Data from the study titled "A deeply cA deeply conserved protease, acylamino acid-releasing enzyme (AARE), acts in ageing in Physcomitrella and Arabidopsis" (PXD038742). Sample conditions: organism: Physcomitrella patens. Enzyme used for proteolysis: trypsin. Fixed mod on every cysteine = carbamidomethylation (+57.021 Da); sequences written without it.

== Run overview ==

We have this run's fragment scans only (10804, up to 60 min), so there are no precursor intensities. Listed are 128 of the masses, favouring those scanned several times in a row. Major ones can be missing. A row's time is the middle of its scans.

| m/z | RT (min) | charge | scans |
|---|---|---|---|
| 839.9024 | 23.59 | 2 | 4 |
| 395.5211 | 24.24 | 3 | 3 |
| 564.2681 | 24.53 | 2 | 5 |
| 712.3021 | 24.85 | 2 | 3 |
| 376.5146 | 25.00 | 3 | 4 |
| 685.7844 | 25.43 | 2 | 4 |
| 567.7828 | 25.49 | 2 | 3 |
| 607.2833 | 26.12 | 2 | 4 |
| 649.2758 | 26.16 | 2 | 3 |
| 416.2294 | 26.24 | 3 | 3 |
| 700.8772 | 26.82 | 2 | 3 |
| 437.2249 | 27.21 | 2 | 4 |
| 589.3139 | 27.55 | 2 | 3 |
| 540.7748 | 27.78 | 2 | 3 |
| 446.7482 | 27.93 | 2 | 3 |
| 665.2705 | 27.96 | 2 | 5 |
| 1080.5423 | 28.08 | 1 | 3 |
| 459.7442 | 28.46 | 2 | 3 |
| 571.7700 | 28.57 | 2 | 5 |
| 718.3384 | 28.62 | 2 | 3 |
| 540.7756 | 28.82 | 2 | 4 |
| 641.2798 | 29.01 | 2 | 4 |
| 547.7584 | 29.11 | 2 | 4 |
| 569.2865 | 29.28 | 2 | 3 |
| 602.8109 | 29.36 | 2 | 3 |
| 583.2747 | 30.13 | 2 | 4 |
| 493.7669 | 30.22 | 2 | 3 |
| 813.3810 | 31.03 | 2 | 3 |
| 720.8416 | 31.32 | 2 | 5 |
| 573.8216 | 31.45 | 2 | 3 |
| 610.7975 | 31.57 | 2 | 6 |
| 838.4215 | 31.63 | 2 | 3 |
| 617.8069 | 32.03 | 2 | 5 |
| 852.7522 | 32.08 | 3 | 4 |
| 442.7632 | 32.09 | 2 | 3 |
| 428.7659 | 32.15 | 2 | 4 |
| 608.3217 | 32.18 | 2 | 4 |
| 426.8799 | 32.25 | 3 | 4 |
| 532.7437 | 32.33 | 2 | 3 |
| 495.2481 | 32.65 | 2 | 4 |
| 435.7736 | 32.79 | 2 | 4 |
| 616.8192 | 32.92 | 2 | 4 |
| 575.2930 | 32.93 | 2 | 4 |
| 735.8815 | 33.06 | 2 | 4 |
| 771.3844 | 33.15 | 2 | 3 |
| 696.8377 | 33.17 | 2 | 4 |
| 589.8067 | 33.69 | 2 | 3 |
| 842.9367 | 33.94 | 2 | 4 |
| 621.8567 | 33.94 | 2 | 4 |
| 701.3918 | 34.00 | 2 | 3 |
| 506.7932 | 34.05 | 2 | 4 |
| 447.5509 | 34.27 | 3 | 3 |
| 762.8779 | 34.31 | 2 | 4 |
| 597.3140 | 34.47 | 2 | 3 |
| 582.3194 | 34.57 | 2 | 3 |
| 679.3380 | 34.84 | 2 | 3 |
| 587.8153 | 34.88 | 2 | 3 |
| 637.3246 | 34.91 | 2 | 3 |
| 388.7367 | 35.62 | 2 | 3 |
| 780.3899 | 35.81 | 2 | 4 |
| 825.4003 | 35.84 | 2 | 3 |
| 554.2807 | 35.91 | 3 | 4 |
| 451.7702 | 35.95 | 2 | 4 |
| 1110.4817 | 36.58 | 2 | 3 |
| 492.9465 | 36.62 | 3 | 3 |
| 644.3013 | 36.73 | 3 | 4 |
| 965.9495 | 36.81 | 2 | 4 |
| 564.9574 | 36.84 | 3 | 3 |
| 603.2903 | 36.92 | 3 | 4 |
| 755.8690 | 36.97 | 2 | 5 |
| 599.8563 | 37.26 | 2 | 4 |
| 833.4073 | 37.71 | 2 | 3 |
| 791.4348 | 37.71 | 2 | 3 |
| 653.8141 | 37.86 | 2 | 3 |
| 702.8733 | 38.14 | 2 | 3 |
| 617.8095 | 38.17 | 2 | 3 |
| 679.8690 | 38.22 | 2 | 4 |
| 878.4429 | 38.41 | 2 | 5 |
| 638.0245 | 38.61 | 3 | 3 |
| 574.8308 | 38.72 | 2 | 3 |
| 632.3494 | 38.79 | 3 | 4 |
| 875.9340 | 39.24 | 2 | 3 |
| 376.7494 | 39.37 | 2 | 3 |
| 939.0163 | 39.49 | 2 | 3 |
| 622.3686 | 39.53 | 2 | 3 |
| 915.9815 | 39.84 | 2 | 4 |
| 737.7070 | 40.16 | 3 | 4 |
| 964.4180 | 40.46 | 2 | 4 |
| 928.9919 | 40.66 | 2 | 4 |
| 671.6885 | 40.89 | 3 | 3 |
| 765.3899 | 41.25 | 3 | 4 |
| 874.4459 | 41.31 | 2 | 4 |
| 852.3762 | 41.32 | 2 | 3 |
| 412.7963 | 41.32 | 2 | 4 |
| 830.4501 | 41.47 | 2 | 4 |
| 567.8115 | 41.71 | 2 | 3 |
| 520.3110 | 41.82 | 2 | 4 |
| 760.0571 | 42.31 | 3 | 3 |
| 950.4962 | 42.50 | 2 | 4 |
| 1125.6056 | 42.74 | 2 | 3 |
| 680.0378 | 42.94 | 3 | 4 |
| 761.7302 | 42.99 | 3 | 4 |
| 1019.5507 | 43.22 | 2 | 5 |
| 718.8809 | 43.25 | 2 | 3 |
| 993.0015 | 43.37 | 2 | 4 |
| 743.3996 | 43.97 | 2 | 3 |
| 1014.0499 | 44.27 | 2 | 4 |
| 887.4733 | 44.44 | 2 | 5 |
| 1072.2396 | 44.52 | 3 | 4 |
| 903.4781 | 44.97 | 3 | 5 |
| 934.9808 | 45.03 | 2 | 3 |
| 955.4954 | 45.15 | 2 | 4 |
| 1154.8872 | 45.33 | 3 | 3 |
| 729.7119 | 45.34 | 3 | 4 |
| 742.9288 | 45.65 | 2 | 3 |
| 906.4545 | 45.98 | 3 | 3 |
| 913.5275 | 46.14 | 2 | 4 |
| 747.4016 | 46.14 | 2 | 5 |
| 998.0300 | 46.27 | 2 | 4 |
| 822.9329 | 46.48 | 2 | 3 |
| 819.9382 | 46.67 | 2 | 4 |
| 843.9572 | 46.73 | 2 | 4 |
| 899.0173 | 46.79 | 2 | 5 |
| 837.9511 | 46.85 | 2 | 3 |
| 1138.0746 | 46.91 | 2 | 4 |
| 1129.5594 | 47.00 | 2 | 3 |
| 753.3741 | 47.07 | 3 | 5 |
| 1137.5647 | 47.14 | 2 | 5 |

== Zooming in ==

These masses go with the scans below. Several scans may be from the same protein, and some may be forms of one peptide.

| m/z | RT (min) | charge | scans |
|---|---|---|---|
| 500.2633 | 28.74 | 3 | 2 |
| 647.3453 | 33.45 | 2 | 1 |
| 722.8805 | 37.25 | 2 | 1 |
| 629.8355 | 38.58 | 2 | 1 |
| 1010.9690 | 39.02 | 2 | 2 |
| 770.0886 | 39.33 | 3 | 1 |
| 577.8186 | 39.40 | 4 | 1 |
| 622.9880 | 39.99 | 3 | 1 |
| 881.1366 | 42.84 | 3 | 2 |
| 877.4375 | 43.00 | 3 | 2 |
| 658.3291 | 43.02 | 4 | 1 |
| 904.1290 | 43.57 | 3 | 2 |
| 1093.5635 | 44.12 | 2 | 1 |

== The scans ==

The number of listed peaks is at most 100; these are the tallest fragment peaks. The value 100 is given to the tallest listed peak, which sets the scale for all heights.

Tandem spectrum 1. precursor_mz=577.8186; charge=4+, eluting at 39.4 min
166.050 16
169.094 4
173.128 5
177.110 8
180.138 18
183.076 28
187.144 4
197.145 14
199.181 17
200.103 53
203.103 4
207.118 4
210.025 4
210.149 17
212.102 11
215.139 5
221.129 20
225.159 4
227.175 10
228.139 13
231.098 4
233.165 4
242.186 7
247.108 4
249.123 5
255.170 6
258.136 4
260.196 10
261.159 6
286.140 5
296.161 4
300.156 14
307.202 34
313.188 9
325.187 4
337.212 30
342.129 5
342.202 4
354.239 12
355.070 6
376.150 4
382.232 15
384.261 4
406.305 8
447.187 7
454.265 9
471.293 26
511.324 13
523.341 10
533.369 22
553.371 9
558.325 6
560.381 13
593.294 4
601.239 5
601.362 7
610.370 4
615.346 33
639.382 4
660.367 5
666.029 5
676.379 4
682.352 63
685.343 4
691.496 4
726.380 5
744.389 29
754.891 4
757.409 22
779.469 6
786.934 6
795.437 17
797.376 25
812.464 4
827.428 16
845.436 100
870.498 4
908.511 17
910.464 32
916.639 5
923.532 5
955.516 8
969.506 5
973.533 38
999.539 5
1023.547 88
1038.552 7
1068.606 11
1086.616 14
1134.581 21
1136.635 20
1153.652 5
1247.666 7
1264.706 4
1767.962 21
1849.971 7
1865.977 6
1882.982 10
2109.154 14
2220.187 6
Call: AQLLDIRAPEDIKTEGSPNLK
Reliability: almost certain, 99%
Identified fragments: 183.076: b2-NH3+, 200.103: b2+, 242.186: y2-H2O+, 260.196: y2+, 296.161: b3-NH3+, 313.188: b3+, 325.187: int(PNL), 342.129: int(PED), 342.202: int(LLD), 454.265: y4-NH3+, 471.293: y4+, 558.325: y5+, 615.346: y6+, 666.029: y18+++, 726.380: y7-H2O+, 744.389: y7+, 827.428: y8-H2O+, 845.436: y8+, 955.516: y9-H2O+, 973.533: y9+, 1068.606: y10-H2O+, 1086.616: y10+, 1767.962: y16+, 1865.977: y17-NH3+, 1882.982: y17+, 2109.154: y19+, 2220.187: y20-NH3+

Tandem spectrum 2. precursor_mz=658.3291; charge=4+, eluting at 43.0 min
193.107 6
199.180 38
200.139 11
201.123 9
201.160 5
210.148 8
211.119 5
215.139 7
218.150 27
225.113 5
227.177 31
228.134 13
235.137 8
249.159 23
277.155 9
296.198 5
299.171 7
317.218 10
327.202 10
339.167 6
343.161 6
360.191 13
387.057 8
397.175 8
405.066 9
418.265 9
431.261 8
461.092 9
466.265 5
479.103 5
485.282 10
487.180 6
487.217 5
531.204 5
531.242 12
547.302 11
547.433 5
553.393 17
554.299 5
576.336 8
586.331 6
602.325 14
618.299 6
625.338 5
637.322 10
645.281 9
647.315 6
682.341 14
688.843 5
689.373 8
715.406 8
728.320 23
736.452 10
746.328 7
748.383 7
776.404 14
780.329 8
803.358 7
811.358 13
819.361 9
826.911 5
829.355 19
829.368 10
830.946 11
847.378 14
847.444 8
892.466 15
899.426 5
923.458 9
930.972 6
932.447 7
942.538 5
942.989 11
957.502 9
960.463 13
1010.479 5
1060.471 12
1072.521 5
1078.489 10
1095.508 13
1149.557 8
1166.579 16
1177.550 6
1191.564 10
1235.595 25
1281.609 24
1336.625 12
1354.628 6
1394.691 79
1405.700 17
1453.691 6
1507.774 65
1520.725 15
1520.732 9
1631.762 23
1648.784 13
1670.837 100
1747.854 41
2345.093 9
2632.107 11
Call: SKDAENTTLYILDRFDGDSATVAK
Reliability: almost certain, 99%
Identified fragments: 200.139: y2-H2O+, 201.123: y2-NH3+, 218.150: y2+, 317.218: y3+, 418.265: y4+, 531.242: b5+, 576.336: y6+, 645.281: b6+, 647.315: b17+++, 688.843: y13-H2O++, 728.320: b7-H2O+, 746.328: b7+, 748.383: y8+, 826.911: y15-H2O++, 829.368: b8-H2O+, 847.378: b8+, 892.466: y16++, 942.989: y17++, 960.463: b9+, 1010.479: y10+, 1149.557: y11-NH3+, 1166.579: y11+, 1281.609: y12+, 1394.691: y13+, 1507.774: y14+, 1670.837: y15+

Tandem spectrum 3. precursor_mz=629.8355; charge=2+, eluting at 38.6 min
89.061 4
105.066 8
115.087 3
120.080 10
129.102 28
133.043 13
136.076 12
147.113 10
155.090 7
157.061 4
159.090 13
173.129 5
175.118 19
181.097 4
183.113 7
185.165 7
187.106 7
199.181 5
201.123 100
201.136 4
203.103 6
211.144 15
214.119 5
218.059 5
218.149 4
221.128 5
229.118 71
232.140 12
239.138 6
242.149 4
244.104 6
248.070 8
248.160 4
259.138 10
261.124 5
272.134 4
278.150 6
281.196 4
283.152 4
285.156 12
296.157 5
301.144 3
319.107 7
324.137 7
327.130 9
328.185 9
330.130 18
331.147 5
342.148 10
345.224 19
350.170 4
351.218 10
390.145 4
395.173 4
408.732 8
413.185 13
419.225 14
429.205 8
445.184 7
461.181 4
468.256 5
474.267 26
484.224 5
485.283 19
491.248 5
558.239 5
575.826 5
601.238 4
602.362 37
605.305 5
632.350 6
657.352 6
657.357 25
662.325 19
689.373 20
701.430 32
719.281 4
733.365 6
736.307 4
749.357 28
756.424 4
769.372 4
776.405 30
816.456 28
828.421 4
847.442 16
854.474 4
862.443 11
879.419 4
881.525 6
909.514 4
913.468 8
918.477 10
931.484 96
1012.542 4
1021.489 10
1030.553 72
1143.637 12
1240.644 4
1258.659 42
Call: DLVDDVKEIGR
Reliability: almost certain, 99%
Identified fragments: 175.118: y1+, 201.123: a2+, 229.118: b2+, 232.140: y2+, 328.185: b3+, 330.130: int(VDD), 345.224: y3+, 351.218: y6++, 408.732: y7++, 474.267: y4+, 558.239: b5+, 602.362: y5+, 701.430: y6+, 816.456: y7+, 913.468: y8-H2O+, 931.484: y8+, 1012.542: y9-H2O+, 1030.553: y9+, 1143.637: y10+, 1258.659: precursor+
Probable second peptide in the scan: SCAAAGTECLISGWGNTK (3+, m/z 628.28): 147.113: y1+, 248.070: b2+, 248.160: y2+, 319.107: b3+, 390.145: b4+, 419.225: y4+, 461.181: b5+, 605.305: y5+, 662.325: y6+, 749.357: y7+, 862.443: y8+

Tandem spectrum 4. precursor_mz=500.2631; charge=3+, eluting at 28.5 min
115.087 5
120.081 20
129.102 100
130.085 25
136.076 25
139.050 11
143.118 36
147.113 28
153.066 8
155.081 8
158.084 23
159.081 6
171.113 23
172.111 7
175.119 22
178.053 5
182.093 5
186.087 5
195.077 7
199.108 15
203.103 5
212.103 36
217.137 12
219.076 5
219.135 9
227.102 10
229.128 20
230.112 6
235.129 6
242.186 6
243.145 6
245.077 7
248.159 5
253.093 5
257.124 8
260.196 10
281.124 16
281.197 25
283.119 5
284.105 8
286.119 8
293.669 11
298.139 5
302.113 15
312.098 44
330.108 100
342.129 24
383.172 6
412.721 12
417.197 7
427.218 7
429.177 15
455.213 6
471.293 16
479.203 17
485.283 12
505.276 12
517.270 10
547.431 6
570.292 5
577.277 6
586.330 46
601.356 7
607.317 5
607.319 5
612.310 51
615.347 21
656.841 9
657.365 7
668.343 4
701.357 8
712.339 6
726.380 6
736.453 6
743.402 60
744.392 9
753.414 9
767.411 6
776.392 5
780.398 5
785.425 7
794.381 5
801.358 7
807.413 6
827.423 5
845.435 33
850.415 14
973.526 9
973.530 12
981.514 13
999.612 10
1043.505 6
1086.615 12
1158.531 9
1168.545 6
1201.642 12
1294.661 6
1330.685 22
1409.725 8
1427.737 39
Relative to scan 1, this peptide measures about 809.48 Da lighter. Recurring here: that scan's y2+, y4+, y6+, y7+, y8+, y9+ and y10+.
Call: APEDIKTEGSPNLK
Reliability: almost certain, 99%
Identified fragments: 129.102: y1-H2O+, 130.085: y1-NH3+, 147.113: y1+, 242.186: y2-H2O+, 260.196: y2+, 298.139: b3+, 471.293: y4+, 615.347: y6+, 656.841: y12-H2O++, 726.380: y7-H2O+, 744.392: y7+, 827.423: y8-H2O+, 845.435: y8+, 973.530: y9+, 1086.615: y10+, 1201.642: y11+, 1330.685: y12+, 1409.725: y13-H2O+, 1427.737: y13+

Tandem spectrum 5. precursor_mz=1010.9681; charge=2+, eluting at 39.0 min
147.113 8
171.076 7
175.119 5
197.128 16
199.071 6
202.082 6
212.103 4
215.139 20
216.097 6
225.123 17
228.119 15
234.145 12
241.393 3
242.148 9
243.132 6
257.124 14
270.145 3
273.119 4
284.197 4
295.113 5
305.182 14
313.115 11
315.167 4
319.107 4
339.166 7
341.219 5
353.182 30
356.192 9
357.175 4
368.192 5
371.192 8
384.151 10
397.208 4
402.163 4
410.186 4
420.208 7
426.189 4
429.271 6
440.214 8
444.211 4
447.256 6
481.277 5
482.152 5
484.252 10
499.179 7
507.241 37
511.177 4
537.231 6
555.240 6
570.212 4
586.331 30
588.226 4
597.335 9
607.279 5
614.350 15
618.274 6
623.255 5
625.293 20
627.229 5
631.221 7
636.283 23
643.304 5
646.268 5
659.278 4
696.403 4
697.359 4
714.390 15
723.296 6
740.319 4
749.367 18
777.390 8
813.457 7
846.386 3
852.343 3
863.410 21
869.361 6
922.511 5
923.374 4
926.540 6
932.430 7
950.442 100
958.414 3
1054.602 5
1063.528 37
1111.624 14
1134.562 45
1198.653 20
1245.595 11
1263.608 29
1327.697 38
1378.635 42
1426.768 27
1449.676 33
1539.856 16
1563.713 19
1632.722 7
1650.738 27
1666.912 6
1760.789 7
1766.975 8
Call: ELQSNADEAISNLESDASK
Reliability: almost certain, 99%
Identified fragments: 147.113: y1+, 202.082: int(SN), 215.139: a2+, 216.097: int(QS), 225.123: b2-H2O+, 234.145: y2+, 242.148: int(LQ), 243.132: b2+, 273.119: int(SNA), 305.182: y3+, 315.167: int(ISN), 339.166: int(NLE-H2O), 353.182: b3-H2O+, 357.175: int(NLE), 371.192: b3+, 420.208: y4+, 440.214: b4-H2O+, 444.211: int(SNLE), 507.241: y5+, 555.240: b5-NH3+, 618.274: y6-H2O+, 625.293: b6-H2O+, 636.283: y6+, 643.304: b6+, 740.319: b7-H2O+, 749.367: y7+, 846.386: y8-NH3+, 863.410: y8+, 869.361: b8-H2O+, 932.430: y9-H2O+, 950.442: y9+, 958.414: b9+, 1063.528: y10+, 1134.562: y11+, 1245.595: y12-H2O+, 1263.608: y12+, 1378.635: y13+, 1449.676: y14+, 1563.713: y15+, 1632.722: y16-H2O+, 1650.738: y16+, 1760.789: y17-H2O+

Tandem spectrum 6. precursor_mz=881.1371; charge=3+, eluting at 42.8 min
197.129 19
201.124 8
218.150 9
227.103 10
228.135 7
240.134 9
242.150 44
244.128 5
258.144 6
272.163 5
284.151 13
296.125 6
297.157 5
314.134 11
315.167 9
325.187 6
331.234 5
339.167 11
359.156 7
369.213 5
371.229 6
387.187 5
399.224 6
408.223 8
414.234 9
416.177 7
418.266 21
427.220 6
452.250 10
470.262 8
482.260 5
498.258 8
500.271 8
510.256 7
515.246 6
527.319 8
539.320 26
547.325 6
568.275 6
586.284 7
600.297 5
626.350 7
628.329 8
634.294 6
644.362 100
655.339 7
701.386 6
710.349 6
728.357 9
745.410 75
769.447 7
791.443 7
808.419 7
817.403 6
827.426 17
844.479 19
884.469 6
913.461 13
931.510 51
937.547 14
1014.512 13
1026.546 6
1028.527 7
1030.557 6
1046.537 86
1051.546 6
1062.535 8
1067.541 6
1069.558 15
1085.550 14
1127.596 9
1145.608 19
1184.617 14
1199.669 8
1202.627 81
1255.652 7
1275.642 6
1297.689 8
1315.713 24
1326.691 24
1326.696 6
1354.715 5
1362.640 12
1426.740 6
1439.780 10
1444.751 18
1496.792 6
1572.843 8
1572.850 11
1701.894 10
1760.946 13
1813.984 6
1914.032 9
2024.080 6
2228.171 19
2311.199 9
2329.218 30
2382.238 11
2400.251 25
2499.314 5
Call: AAVATGEQVLEKELGVDSVTPESLAK
Reliability: almost certain, 99%
Identified fragments: 201.124: y2-NH3+, 218.150: y2+, 227.103: int(PE), 228.135: int(QV), 240.134: int(EK-H2O), 242.150: b3+, 258.144: int(EK), 296.125: int(PES-H2O), 314.134: int(PES), 331.234: y3+, 359.156: int(ATGE), 371.229: int(LEK), 387.187: int(EKE), 399.224: int(ELGV), 414.234: b5+, 416.177: int(TGEQ), 418.266: y4+, 427.220: int(VTPE), 470.262: int(EQVL), 498.258: int(PESLA), 500.271: int(LEKE), 600.297: b7+, 626.350: y6-H2O+, 644.362: y6+, 655.339: b13-NH3++, 710.349: b8-H2O+, 728.357: b8+, 745.410: y7+, 827.426: b9+, 844.479: y8+, 931.510: y9+, 1028.527: y10-H2O+, 1046.537: y10+, 1051.546: b11-H2O+, 1069.558: b11+, 1127.596: y11-H2O+, 1145.608: y11+, 1184.617: y12-H2O+, 1202.627: y12+, 1297.689: y13-H2O+, 1315.713: y13+, 1326.691: b13+, 1426.740: y14-H2O+, 1439.780: b14+, 1444.751: y14+, 1496.792: b15+, 1572.850: y15+, 1701.894: y16+, 1914.032: y18+, 2024.080: y19-H2O+, 2228.171: y21+, 2329.218: y22+, 2382.238: y23-H2O+, 2400.251: y23+, 2499.314: y24+

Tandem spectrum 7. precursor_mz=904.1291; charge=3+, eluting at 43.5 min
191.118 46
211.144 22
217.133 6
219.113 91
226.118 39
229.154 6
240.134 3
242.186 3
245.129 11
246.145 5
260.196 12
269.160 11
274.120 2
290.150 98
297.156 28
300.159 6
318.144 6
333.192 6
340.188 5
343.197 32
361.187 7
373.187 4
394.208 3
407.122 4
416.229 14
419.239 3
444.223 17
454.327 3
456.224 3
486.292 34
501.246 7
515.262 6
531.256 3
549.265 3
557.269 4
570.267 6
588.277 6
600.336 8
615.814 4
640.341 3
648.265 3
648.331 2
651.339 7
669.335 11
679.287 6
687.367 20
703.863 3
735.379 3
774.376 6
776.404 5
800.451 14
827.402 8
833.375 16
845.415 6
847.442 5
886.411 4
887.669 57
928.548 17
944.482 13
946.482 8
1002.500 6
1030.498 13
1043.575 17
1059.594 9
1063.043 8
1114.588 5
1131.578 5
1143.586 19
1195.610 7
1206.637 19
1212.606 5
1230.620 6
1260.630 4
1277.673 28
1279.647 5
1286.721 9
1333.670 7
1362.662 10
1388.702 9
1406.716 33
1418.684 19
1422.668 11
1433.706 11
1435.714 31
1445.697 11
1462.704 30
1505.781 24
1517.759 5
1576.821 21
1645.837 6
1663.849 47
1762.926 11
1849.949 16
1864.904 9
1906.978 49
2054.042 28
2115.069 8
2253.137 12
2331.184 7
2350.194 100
Call: AFAAPGAAFGSVSAVEAYDKLSNPELK
Reliability: almost certain, 99%
Identified fragments: 191.118: a2+, 219.113: b2+, 226.118: int(APG), 240.134: int(AAP), 242.186: y2-H2O+, 260.196: y2+, 290.150: b3+, 297.156: int(AAPG), 333.192: a4+, 340.188: int(PEL), 361.187: b4+, 444.223: int(PGAAF), 486.292: y4+, 501.246: int(PGAAFG), 515.262: b6+, 600.336: y5+, 687.367: y6+, 703.863: y12++, 800.451: y7+, 928.548: y8+, 1043.575: y9+, 1063.043: y20++, 1206.637: y10+, 1277.673: y11+, 1388.702: y12-H2O+, 1406.716: y12+, 1433.706: b16+, 1505.781: y13+, 1576.821: y14+, 1645.837: y15-H2O+, 1663.849: y15+, 1762.926: y16+, 1849.949: y17+, 1906.978: y18+, 2054.042: y19+, 2253.137: y22+, 2350.194: y23+

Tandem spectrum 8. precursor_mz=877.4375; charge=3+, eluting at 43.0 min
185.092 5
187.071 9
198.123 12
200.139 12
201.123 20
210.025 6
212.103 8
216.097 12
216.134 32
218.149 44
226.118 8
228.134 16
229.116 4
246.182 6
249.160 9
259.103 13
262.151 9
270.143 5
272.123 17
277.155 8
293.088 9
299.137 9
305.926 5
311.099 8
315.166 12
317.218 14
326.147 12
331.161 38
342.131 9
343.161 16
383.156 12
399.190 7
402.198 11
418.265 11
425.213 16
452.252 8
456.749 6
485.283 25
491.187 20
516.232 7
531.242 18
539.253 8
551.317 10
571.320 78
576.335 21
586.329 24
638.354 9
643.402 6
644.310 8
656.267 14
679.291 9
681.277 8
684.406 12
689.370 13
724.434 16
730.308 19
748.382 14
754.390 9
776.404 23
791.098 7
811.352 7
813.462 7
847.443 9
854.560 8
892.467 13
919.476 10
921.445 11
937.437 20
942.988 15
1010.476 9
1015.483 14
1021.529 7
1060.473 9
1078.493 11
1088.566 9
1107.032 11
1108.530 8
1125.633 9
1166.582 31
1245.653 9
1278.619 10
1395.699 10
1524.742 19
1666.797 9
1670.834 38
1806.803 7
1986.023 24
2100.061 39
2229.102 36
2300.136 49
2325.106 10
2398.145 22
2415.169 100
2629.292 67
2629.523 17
The same neutral mass as scan 2, in a different charge state and at about the same time. Recurring here: that scan's y4+, y6+, y8+, y10+, y11+, y15+, y16++ and y17++.
Call: SKDAENTTLYILDRFDGDSATVAK
Reliability: almost certain, 99%
Identified fragments: 187.071: int(DA), 198.123: b2-H2O+, 200.139: y2-H2O+, 201.123: y2-NH3+, 216.097: int(NT), 216.134: b2+, 218.149: y2+, 229.116: int(LD), 249.160: int(LY-CO), 277.155: int(LY), 315.166: int(KDA), 317.218: y3+, 331.161: b3+, 402.198: b4+, 418.265: y4+, 531.242: b5+, 576.335: y6+, 748.382: y8+, 754.390: y14++, 892.467: y16++, 942.988: y17++, 1010.476: y10+, 1107.032: b20++, 1166.582: y11+, 1670.834: y15+, 1986.023: y18+, 2100.061: y19+, 2229.102: y20+, 2300.136: y21+, 2398.145: y22-NH3+, 2415.169: y22+

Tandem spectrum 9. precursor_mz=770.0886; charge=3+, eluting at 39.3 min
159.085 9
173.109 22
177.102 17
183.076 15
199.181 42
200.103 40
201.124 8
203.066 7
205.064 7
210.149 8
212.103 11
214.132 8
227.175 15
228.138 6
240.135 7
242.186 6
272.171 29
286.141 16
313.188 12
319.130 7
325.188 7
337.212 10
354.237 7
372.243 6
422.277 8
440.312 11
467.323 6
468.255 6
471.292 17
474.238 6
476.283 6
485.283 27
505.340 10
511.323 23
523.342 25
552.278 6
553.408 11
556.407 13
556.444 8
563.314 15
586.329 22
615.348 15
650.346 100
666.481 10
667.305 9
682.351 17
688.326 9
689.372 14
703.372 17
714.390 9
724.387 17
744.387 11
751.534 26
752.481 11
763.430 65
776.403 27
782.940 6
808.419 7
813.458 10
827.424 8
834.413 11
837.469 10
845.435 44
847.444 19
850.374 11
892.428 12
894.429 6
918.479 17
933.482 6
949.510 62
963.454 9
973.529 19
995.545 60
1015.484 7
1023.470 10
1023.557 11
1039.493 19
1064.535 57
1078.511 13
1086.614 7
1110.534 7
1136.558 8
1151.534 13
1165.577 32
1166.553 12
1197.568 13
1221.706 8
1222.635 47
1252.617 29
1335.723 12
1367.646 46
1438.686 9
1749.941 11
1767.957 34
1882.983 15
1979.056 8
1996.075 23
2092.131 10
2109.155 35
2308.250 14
Same neutral mass as scan 1, in a different charge state and at about the same time. Recurring here: that scan's y6+, y7+, y8+, y9+, y10+, y16+, y17+ and y19+.
Call: AQLLDIRAPEDIKTEGSPNLK
Reliability: almost certain, 99%
Identified fragments: 183.076: b2-NH3+, 200.103: b2+, 242.186: y2-H2O+, 313.188: b3+, 325.188: int(PNL), 471.292: y4+, 615.348: y6+, 744.387: y7+, 782.940: b14++, 827.424: y8-H2O+, 845.435: y8+, 933.482: y17-NH3++, 973.529: y9+, 1086.614: y10+, 1222.635: b11+, 1335.723: b12+, 1749.941: y16-H2O+, 1767.957: y16+, 1882.983: y17+, 1979.056: y18-NH3+, 1996.075: y18+, 2092.131: y19-NH3+, 2109.155: y19+, 2308.250: precursor+

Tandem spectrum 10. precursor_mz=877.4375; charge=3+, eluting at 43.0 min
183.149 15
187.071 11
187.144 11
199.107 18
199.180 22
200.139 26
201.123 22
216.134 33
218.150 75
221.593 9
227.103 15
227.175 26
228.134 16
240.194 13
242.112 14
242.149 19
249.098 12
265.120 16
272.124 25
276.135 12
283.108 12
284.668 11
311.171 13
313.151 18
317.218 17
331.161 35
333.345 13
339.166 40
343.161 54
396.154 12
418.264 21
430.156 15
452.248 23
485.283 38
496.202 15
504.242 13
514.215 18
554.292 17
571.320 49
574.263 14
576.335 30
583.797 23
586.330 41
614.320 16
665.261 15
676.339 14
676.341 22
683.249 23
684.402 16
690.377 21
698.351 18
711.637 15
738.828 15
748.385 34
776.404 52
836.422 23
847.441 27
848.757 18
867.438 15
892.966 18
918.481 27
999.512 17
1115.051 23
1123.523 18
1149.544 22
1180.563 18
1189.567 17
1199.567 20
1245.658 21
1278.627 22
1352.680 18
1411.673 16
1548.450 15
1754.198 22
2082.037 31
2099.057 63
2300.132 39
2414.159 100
Same precursor as scan 8 and at about the same time. Shared peaks include scan 8's b2+, b3+, y2+, y3+, y4+, y6+, y8+ and y21+.
Call: SKDAENTTLYILDRFDGDSATVAK
Reliability: highly likely, 90%
Identified fragments: 199.107: b2-NH3+, 200.139: y2-H2O+, 201.123: y2-NH3+, 216.134: b2+, 218.150: y2+, 313.151: b3-H2O+, 317.218: y3+, 331.161: b3+, 418.264: y4+, 430.156: int(DAEN), 514.215: b5-NH3+, 576.335: y6+, 583.797: y11++, 748.385: y8+, 1115.051: y20++, 1123.523: b10+, 1149.544: y11-NH3+, 1199.567: y22-NH3++, 2082.037: y19-H2O+, 2300.132: y21+

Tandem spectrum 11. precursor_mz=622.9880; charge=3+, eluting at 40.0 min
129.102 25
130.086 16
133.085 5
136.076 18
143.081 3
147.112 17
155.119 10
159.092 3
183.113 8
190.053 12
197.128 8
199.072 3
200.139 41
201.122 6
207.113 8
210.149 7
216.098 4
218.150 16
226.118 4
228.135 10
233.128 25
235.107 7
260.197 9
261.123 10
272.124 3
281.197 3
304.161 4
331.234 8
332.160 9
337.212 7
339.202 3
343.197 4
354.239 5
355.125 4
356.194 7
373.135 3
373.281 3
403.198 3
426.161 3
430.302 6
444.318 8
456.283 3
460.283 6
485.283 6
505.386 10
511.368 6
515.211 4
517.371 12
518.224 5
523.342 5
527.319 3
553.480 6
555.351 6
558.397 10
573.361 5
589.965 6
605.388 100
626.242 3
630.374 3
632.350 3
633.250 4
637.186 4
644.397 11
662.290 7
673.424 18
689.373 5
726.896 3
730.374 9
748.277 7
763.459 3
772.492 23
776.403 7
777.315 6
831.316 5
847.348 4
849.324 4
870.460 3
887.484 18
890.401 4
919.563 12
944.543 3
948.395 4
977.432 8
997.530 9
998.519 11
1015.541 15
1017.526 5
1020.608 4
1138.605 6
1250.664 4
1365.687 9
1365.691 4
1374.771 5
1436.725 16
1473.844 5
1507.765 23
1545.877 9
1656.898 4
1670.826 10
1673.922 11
Call: VPYAADDDTFVDKVIAK
Reliability: almost certain, 99%
Identified fragments: 129.102: y1-H2O+, 130.086: y1-NH3+, 136.076: imm. Y, 147.112: y1+, 197.128: b2+, 200.139: y2-H2O+, 201.122: y2-NH3+, 218.150: y2+, 331.234: y3+, 332.160: int(PYA), 337.212: y6++, 343.197: int(VDK), 373.135: int(AADD), 403.198: int(PYAA), 430.302: y4+, 456.283: int(DKVI), 460.283: y8++, 518.224: int(PYAAD), 558.397: y5+, 589.965: y16+++, 633.250: int(PYAADD), 673.424: y6+, 772.492: y7+, 847.348: b8+, 919.563: y8+, 948.395: b9+, 1020.608: y9+, 1250.664: y11+, 1365.691: y12+, 1436.725: y13+, 1507.765: y14+, 1670.826: y15+

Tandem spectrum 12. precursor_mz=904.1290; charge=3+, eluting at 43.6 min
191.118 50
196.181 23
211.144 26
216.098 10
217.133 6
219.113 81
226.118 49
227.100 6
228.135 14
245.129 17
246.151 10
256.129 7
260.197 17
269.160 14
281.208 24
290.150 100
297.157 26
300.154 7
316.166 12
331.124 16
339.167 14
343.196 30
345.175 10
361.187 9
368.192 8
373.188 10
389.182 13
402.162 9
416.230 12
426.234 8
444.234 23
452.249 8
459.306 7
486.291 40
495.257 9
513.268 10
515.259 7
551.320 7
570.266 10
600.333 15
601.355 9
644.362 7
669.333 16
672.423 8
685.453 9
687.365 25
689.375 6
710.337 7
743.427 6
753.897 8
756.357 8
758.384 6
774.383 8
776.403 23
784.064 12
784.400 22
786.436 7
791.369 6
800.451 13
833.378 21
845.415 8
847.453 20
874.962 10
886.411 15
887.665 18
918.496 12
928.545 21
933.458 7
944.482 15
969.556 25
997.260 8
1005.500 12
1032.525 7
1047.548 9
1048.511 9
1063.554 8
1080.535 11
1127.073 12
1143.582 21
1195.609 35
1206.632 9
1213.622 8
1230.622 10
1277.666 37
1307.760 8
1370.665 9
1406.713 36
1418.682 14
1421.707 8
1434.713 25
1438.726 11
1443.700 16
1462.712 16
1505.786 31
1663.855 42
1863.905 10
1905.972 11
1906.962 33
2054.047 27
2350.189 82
The same precursor as scan 7 and at about the same time. Shared peaks include that scan's y10+, y11+, y12+, y13+, y15+, y18+, y19+ and y23+.
Call: AFAAPGAAFGSVSAVEAYDKLSNPELK
Reliability: almost certain, 99%
Identified fragments: 191.118: a2+, 219.113: b2+, 226.118: int(APG), 260.197: y2+, 290.150: b3+, 297.157: int(AAPG), 300.154: int(AVE), 345.175: int(SVSA), 361.187: b4+, 486.291: y4+, 515.259: b6+, 600.333: y5+, 687.365: y6+, 800.451: y7+, 928.545: y8+, 1127.073: y22++, 1206.632: y10+, 1277.666: y11+, 1406.713: y12+, 1505.786: y13+, 1663.855: y15+, 1906.962: y18+, 2054.047: y19+, 2350.189: y23+

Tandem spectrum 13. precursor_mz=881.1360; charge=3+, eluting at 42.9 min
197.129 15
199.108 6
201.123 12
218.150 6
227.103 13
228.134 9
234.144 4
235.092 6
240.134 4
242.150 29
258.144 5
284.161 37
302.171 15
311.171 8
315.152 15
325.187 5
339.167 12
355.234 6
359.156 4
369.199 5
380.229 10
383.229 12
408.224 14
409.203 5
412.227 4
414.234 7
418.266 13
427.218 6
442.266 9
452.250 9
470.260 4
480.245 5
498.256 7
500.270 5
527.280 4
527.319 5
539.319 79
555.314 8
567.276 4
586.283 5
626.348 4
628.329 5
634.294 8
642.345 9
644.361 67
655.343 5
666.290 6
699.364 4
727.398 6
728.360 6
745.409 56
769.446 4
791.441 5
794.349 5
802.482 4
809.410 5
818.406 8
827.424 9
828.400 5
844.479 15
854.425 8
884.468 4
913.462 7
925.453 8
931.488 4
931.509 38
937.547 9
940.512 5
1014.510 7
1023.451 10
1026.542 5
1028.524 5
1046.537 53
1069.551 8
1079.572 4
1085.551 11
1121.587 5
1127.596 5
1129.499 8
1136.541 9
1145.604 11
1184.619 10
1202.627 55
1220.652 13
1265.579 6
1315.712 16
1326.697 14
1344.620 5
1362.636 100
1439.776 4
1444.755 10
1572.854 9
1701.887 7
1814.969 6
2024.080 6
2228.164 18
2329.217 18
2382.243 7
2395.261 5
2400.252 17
The same precursor as scan 6 and at about the same time. The peaks in common include scan 6's y12+, y13+, y14+, y15+, y16+, y21+, y22+ and y23+.
Call: AAVATGEQVLEKELGVDSVTPESLAK
Reliability: almost certain, 99%
Identified fragments: 199.108: int(TP), 201.123: y2-NH3+, 218.150: y2+, 227.103: int(PE), 228.134: int(QV), 240.134: int(EK-H2O), 242.150: b3+, 258.144: int(EK), 359.156: int(ATGE), 414.234: b5+, 418.266: y4+, 427.218: int(VTPE), 470.260: int(EQVL), 498.256: int(PESLA), 500.270: int(LEKE), 626.348: y6-H2O+, 644.361: y6+, 727.398: y7-H2O+, 728.360: b8+, 745.409: y7+, 809.410: b9-H2O+, 827.424: b9+, 844.479: y8+, 931.509: y9+, 940.512: b10+, 1028.524: y10-H2O+, 1046.537: y10+, 1069.551: b11+, 1127.596: y11-H2O+, 1145.604: y11+, 1184.619: y12-H2O+, 1202.627: y12+, 1315.712: y13+, 1326.697: b13+, 1439.776: b14+, 1444.755: y14+, 1572.854: y15+, 1701.887: y16+, 1814.969: y17+, 2024.080: y19-H2O+, 2228.164: y21+, 2329.217: y22+, 2382.243: y23-H2O+, 2400.252: y23+

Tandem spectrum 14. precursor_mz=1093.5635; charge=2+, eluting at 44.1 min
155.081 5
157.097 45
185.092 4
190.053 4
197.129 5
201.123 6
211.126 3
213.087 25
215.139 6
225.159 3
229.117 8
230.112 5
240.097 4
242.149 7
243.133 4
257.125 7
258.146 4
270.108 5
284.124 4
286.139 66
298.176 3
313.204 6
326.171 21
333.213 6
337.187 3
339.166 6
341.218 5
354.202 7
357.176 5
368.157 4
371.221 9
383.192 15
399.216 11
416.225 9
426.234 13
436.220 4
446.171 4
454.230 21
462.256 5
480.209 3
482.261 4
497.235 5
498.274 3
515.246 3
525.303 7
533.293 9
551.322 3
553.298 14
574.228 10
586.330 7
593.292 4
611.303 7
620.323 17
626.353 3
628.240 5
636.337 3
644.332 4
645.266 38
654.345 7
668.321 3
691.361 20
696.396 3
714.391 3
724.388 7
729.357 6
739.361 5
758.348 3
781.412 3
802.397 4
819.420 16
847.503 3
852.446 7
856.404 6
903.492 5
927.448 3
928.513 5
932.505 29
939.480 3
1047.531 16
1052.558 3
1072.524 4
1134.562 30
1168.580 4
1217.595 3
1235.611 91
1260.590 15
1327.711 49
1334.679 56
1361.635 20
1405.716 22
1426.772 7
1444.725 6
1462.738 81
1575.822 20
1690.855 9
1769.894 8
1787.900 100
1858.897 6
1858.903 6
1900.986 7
Call: GVELPDLGAVTSDIQASAESVK
Reliability: almost certain, 99%
Identified fragments: 157.097: b2+, 185.092: int(PD-CO), 201.123: int(VT), 213.087: int(PD), 215.139: int(EL-CO), 229.117: int(VE), 230.112: int(ASA), 242.149: int(IQ), 243.133: int(EL), 258.146: a3+, 286.139: b3+, 326.171: int(LPD), 333.213: y3+, 341.218: int(LGAV), 357.176: int(DIQ), 383.192: int(PDLG), 454.230: int(PDLGA), 462.256: y4+, 533.293: y5+, 553.298: int(PDLGAV), 593.292: b6-H2O+, 611.303: b6+, 620.323: y6+, 691.361: y7+, 696.396: a7+, 724.388: b7+, 781.412: b8+, 802.397: y8-NH3+, 819.420: y8+, 852.446: b9+, 932.505: y9+, 1047.531: y10+, 1052.558: b11+, 1134.562: y11+, 1217.595: y12-H2O+, 1235.611: y12+, 1334.679: y13+, 1405.716: y14+, 1444.725: y15-H2O+, 1462.738: y15+, 1575.822: y16+, 1690.855: y17+, 1769.894: y18-H2O+, 1787.900: y18+, 1900.986: y19+

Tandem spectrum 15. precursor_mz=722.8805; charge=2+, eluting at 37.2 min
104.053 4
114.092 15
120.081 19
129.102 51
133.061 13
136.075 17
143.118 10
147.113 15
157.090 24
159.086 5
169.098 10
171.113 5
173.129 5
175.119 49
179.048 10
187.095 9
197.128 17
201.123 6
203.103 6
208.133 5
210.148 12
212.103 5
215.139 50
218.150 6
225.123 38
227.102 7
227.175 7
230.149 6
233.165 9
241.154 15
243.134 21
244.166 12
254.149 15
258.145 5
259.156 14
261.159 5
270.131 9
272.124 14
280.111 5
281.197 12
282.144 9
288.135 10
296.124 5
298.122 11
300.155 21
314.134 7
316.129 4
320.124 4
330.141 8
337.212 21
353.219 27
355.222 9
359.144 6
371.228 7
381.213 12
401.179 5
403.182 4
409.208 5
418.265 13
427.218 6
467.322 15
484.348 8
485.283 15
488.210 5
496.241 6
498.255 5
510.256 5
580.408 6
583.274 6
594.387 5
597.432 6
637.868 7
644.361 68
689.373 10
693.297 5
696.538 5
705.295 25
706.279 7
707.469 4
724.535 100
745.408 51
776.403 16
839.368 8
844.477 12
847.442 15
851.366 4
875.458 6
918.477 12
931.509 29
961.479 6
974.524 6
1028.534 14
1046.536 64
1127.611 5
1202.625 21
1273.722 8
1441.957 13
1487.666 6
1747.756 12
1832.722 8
Relative to scan 13, this peptide measures about 1196.64 Da lighter. Shared peaks include that scan's y2+, y4+, y6+, y7+, y8+, y9+, y10+ and y12+. Shifted by that mass: scan 13's b14+ to 243.134 (b2+ here).
Call: ELGVDSVTPESLAK
Reliability: almost certain, 99%
Identified fragments: 129.102: y1-H2O+, 147.113: y1+, 201.123: y2-NH3+, 215.139: a2+, 218.150: y2+, 225.123: b2-H2O+, 243.134: b2+, 272.124: int(GVD), 282.144: b3-H2O+, 296.124: int(PES-H2O), 300.155: b3+, 314.134: int(PES), 381.213: b4-H2O+, 403.182: int(DSVT), 418.265: y4+, 427.218: int(VTPE), 496.241: b5-H2O+, 498.255: int(PESLA), 583.274: b6-H2O+, 644.361: y6+, 745.408: y7+, 844.477: y8+, 931.509: y9+, 1028.534: y10-H2O+, 1046.536: y10+, 1202.625: y12+

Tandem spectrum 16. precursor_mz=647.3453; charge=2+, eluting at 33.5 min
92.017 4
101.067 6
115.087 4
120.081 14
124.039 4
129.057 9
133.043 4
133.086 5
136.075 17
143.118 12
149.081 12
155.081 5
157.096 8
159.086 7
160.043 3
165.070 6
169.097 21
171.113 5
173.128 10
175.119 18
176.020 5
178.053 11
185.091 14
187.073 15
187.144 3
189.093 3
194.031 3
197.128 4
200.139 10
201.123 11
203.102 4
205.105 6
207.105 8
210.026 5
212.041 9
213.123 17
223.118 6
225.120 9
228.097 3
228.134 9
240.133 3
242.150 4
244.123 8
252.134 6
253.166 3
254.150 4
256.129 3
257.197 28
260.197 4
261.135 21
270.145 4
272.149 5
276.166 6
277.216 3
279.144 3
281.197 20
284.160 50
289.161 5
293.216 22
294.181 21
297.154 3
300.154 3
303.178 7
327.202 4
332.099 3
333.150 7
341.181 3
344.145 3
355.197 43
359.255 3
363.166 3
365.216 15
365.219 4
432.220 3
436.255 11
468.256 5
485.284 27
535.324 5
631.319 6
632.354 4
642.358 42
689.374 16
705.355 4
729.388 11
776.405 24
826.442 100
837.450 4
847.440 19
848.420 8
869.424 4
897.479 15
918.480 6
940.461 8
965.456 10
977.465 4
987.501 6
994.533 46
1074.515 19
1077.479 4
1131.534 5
Call: EGIPAPSPIEQR
Reliability: almost certain, 99%
Identified fragments: 175.119: y1+, 187.073: b2+, 256.129: int(APS), 300.154: b3+, 303.178: y2+, 432.220: y3+, 642.358: y5+, 729.388: y6+, 826.442: y7+, 897.479: y8+, 994.533: y9+

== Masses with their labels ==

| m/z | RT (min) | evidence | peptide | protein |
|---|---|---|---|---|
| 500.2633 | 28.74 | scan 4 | APEDIKTEGSPNLK | Rhodanese domain-containing protein (A9SUK7) |
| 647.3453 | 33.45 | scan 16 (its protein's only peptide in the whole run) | EGIPAPSPIEQR | FAD-binding PCMH-type domain-containing protein (A0A2K1JIL7) (rests on one peptide) |
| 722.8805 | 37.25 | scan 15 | ELGVDSVTPESLAK | Rhodanese domain-containing protein (A9SUK7) |
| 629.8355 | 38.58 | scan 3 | DLVDDVKEIGR | Rhodanese domain-containing protein (A9SUK7) |
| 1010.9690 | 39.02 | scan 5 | ELQSNADEAISNLESDASK | Rhodanese domain-containing protein (A9SUK7) |
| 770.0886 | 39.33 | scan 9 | AQLLDIRAPEDIKTEGSPNLK | Rhodanese domain-containing protein (A9SUK7) |
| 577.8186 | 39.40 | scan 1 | AQLLDIRAPEDIKTEGSPNLK | Rhodanese domain-containing protein (A9SUK7) |
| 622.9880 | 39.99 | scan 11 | VPYAADDDTFVDKVIAK | Rhodanese domain-containing protein (A9SUK7) |
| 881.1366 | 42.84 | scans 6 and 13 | AAVATGEQVLEKELGVDSVTPESLAK | Rhodanese domain-containing protein (A9SUK7) |
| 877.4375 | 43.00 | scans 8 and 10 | SKDAENTTLYILDRFDGDSATVAK | Rhodanese domain-containing protein (A9SUK7) |
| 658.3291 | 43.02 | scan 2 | SKDAENTTLYILDRFDGDSATVAK | Rhodanese domain-containing protein (A9SUK7) |
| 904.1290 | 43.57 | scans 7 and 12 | AFAAPGAAFGSVSAVEAYDKLSNPELK | Rhodanese domain-containing protein (A9SUK7) |
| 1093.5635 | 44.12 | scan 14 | GVELPDLGAVTSDIQASAESVK | Rhodanese domain-containing protein (A9SUK7) |

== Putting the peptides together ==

- Scans 1, 2, 3, 4, 5, 6, 7, 8, 9, 10, 11, 12, 13, 14 and 15: 10 peptides of Rhodanese domain-containing protein (LOC112287651, A9SUK7, Physcomitrium patens). These scans cover residues 140-187, 196-236, 363-373, 384-409, 423-444 and 453-471 of its 567 residues.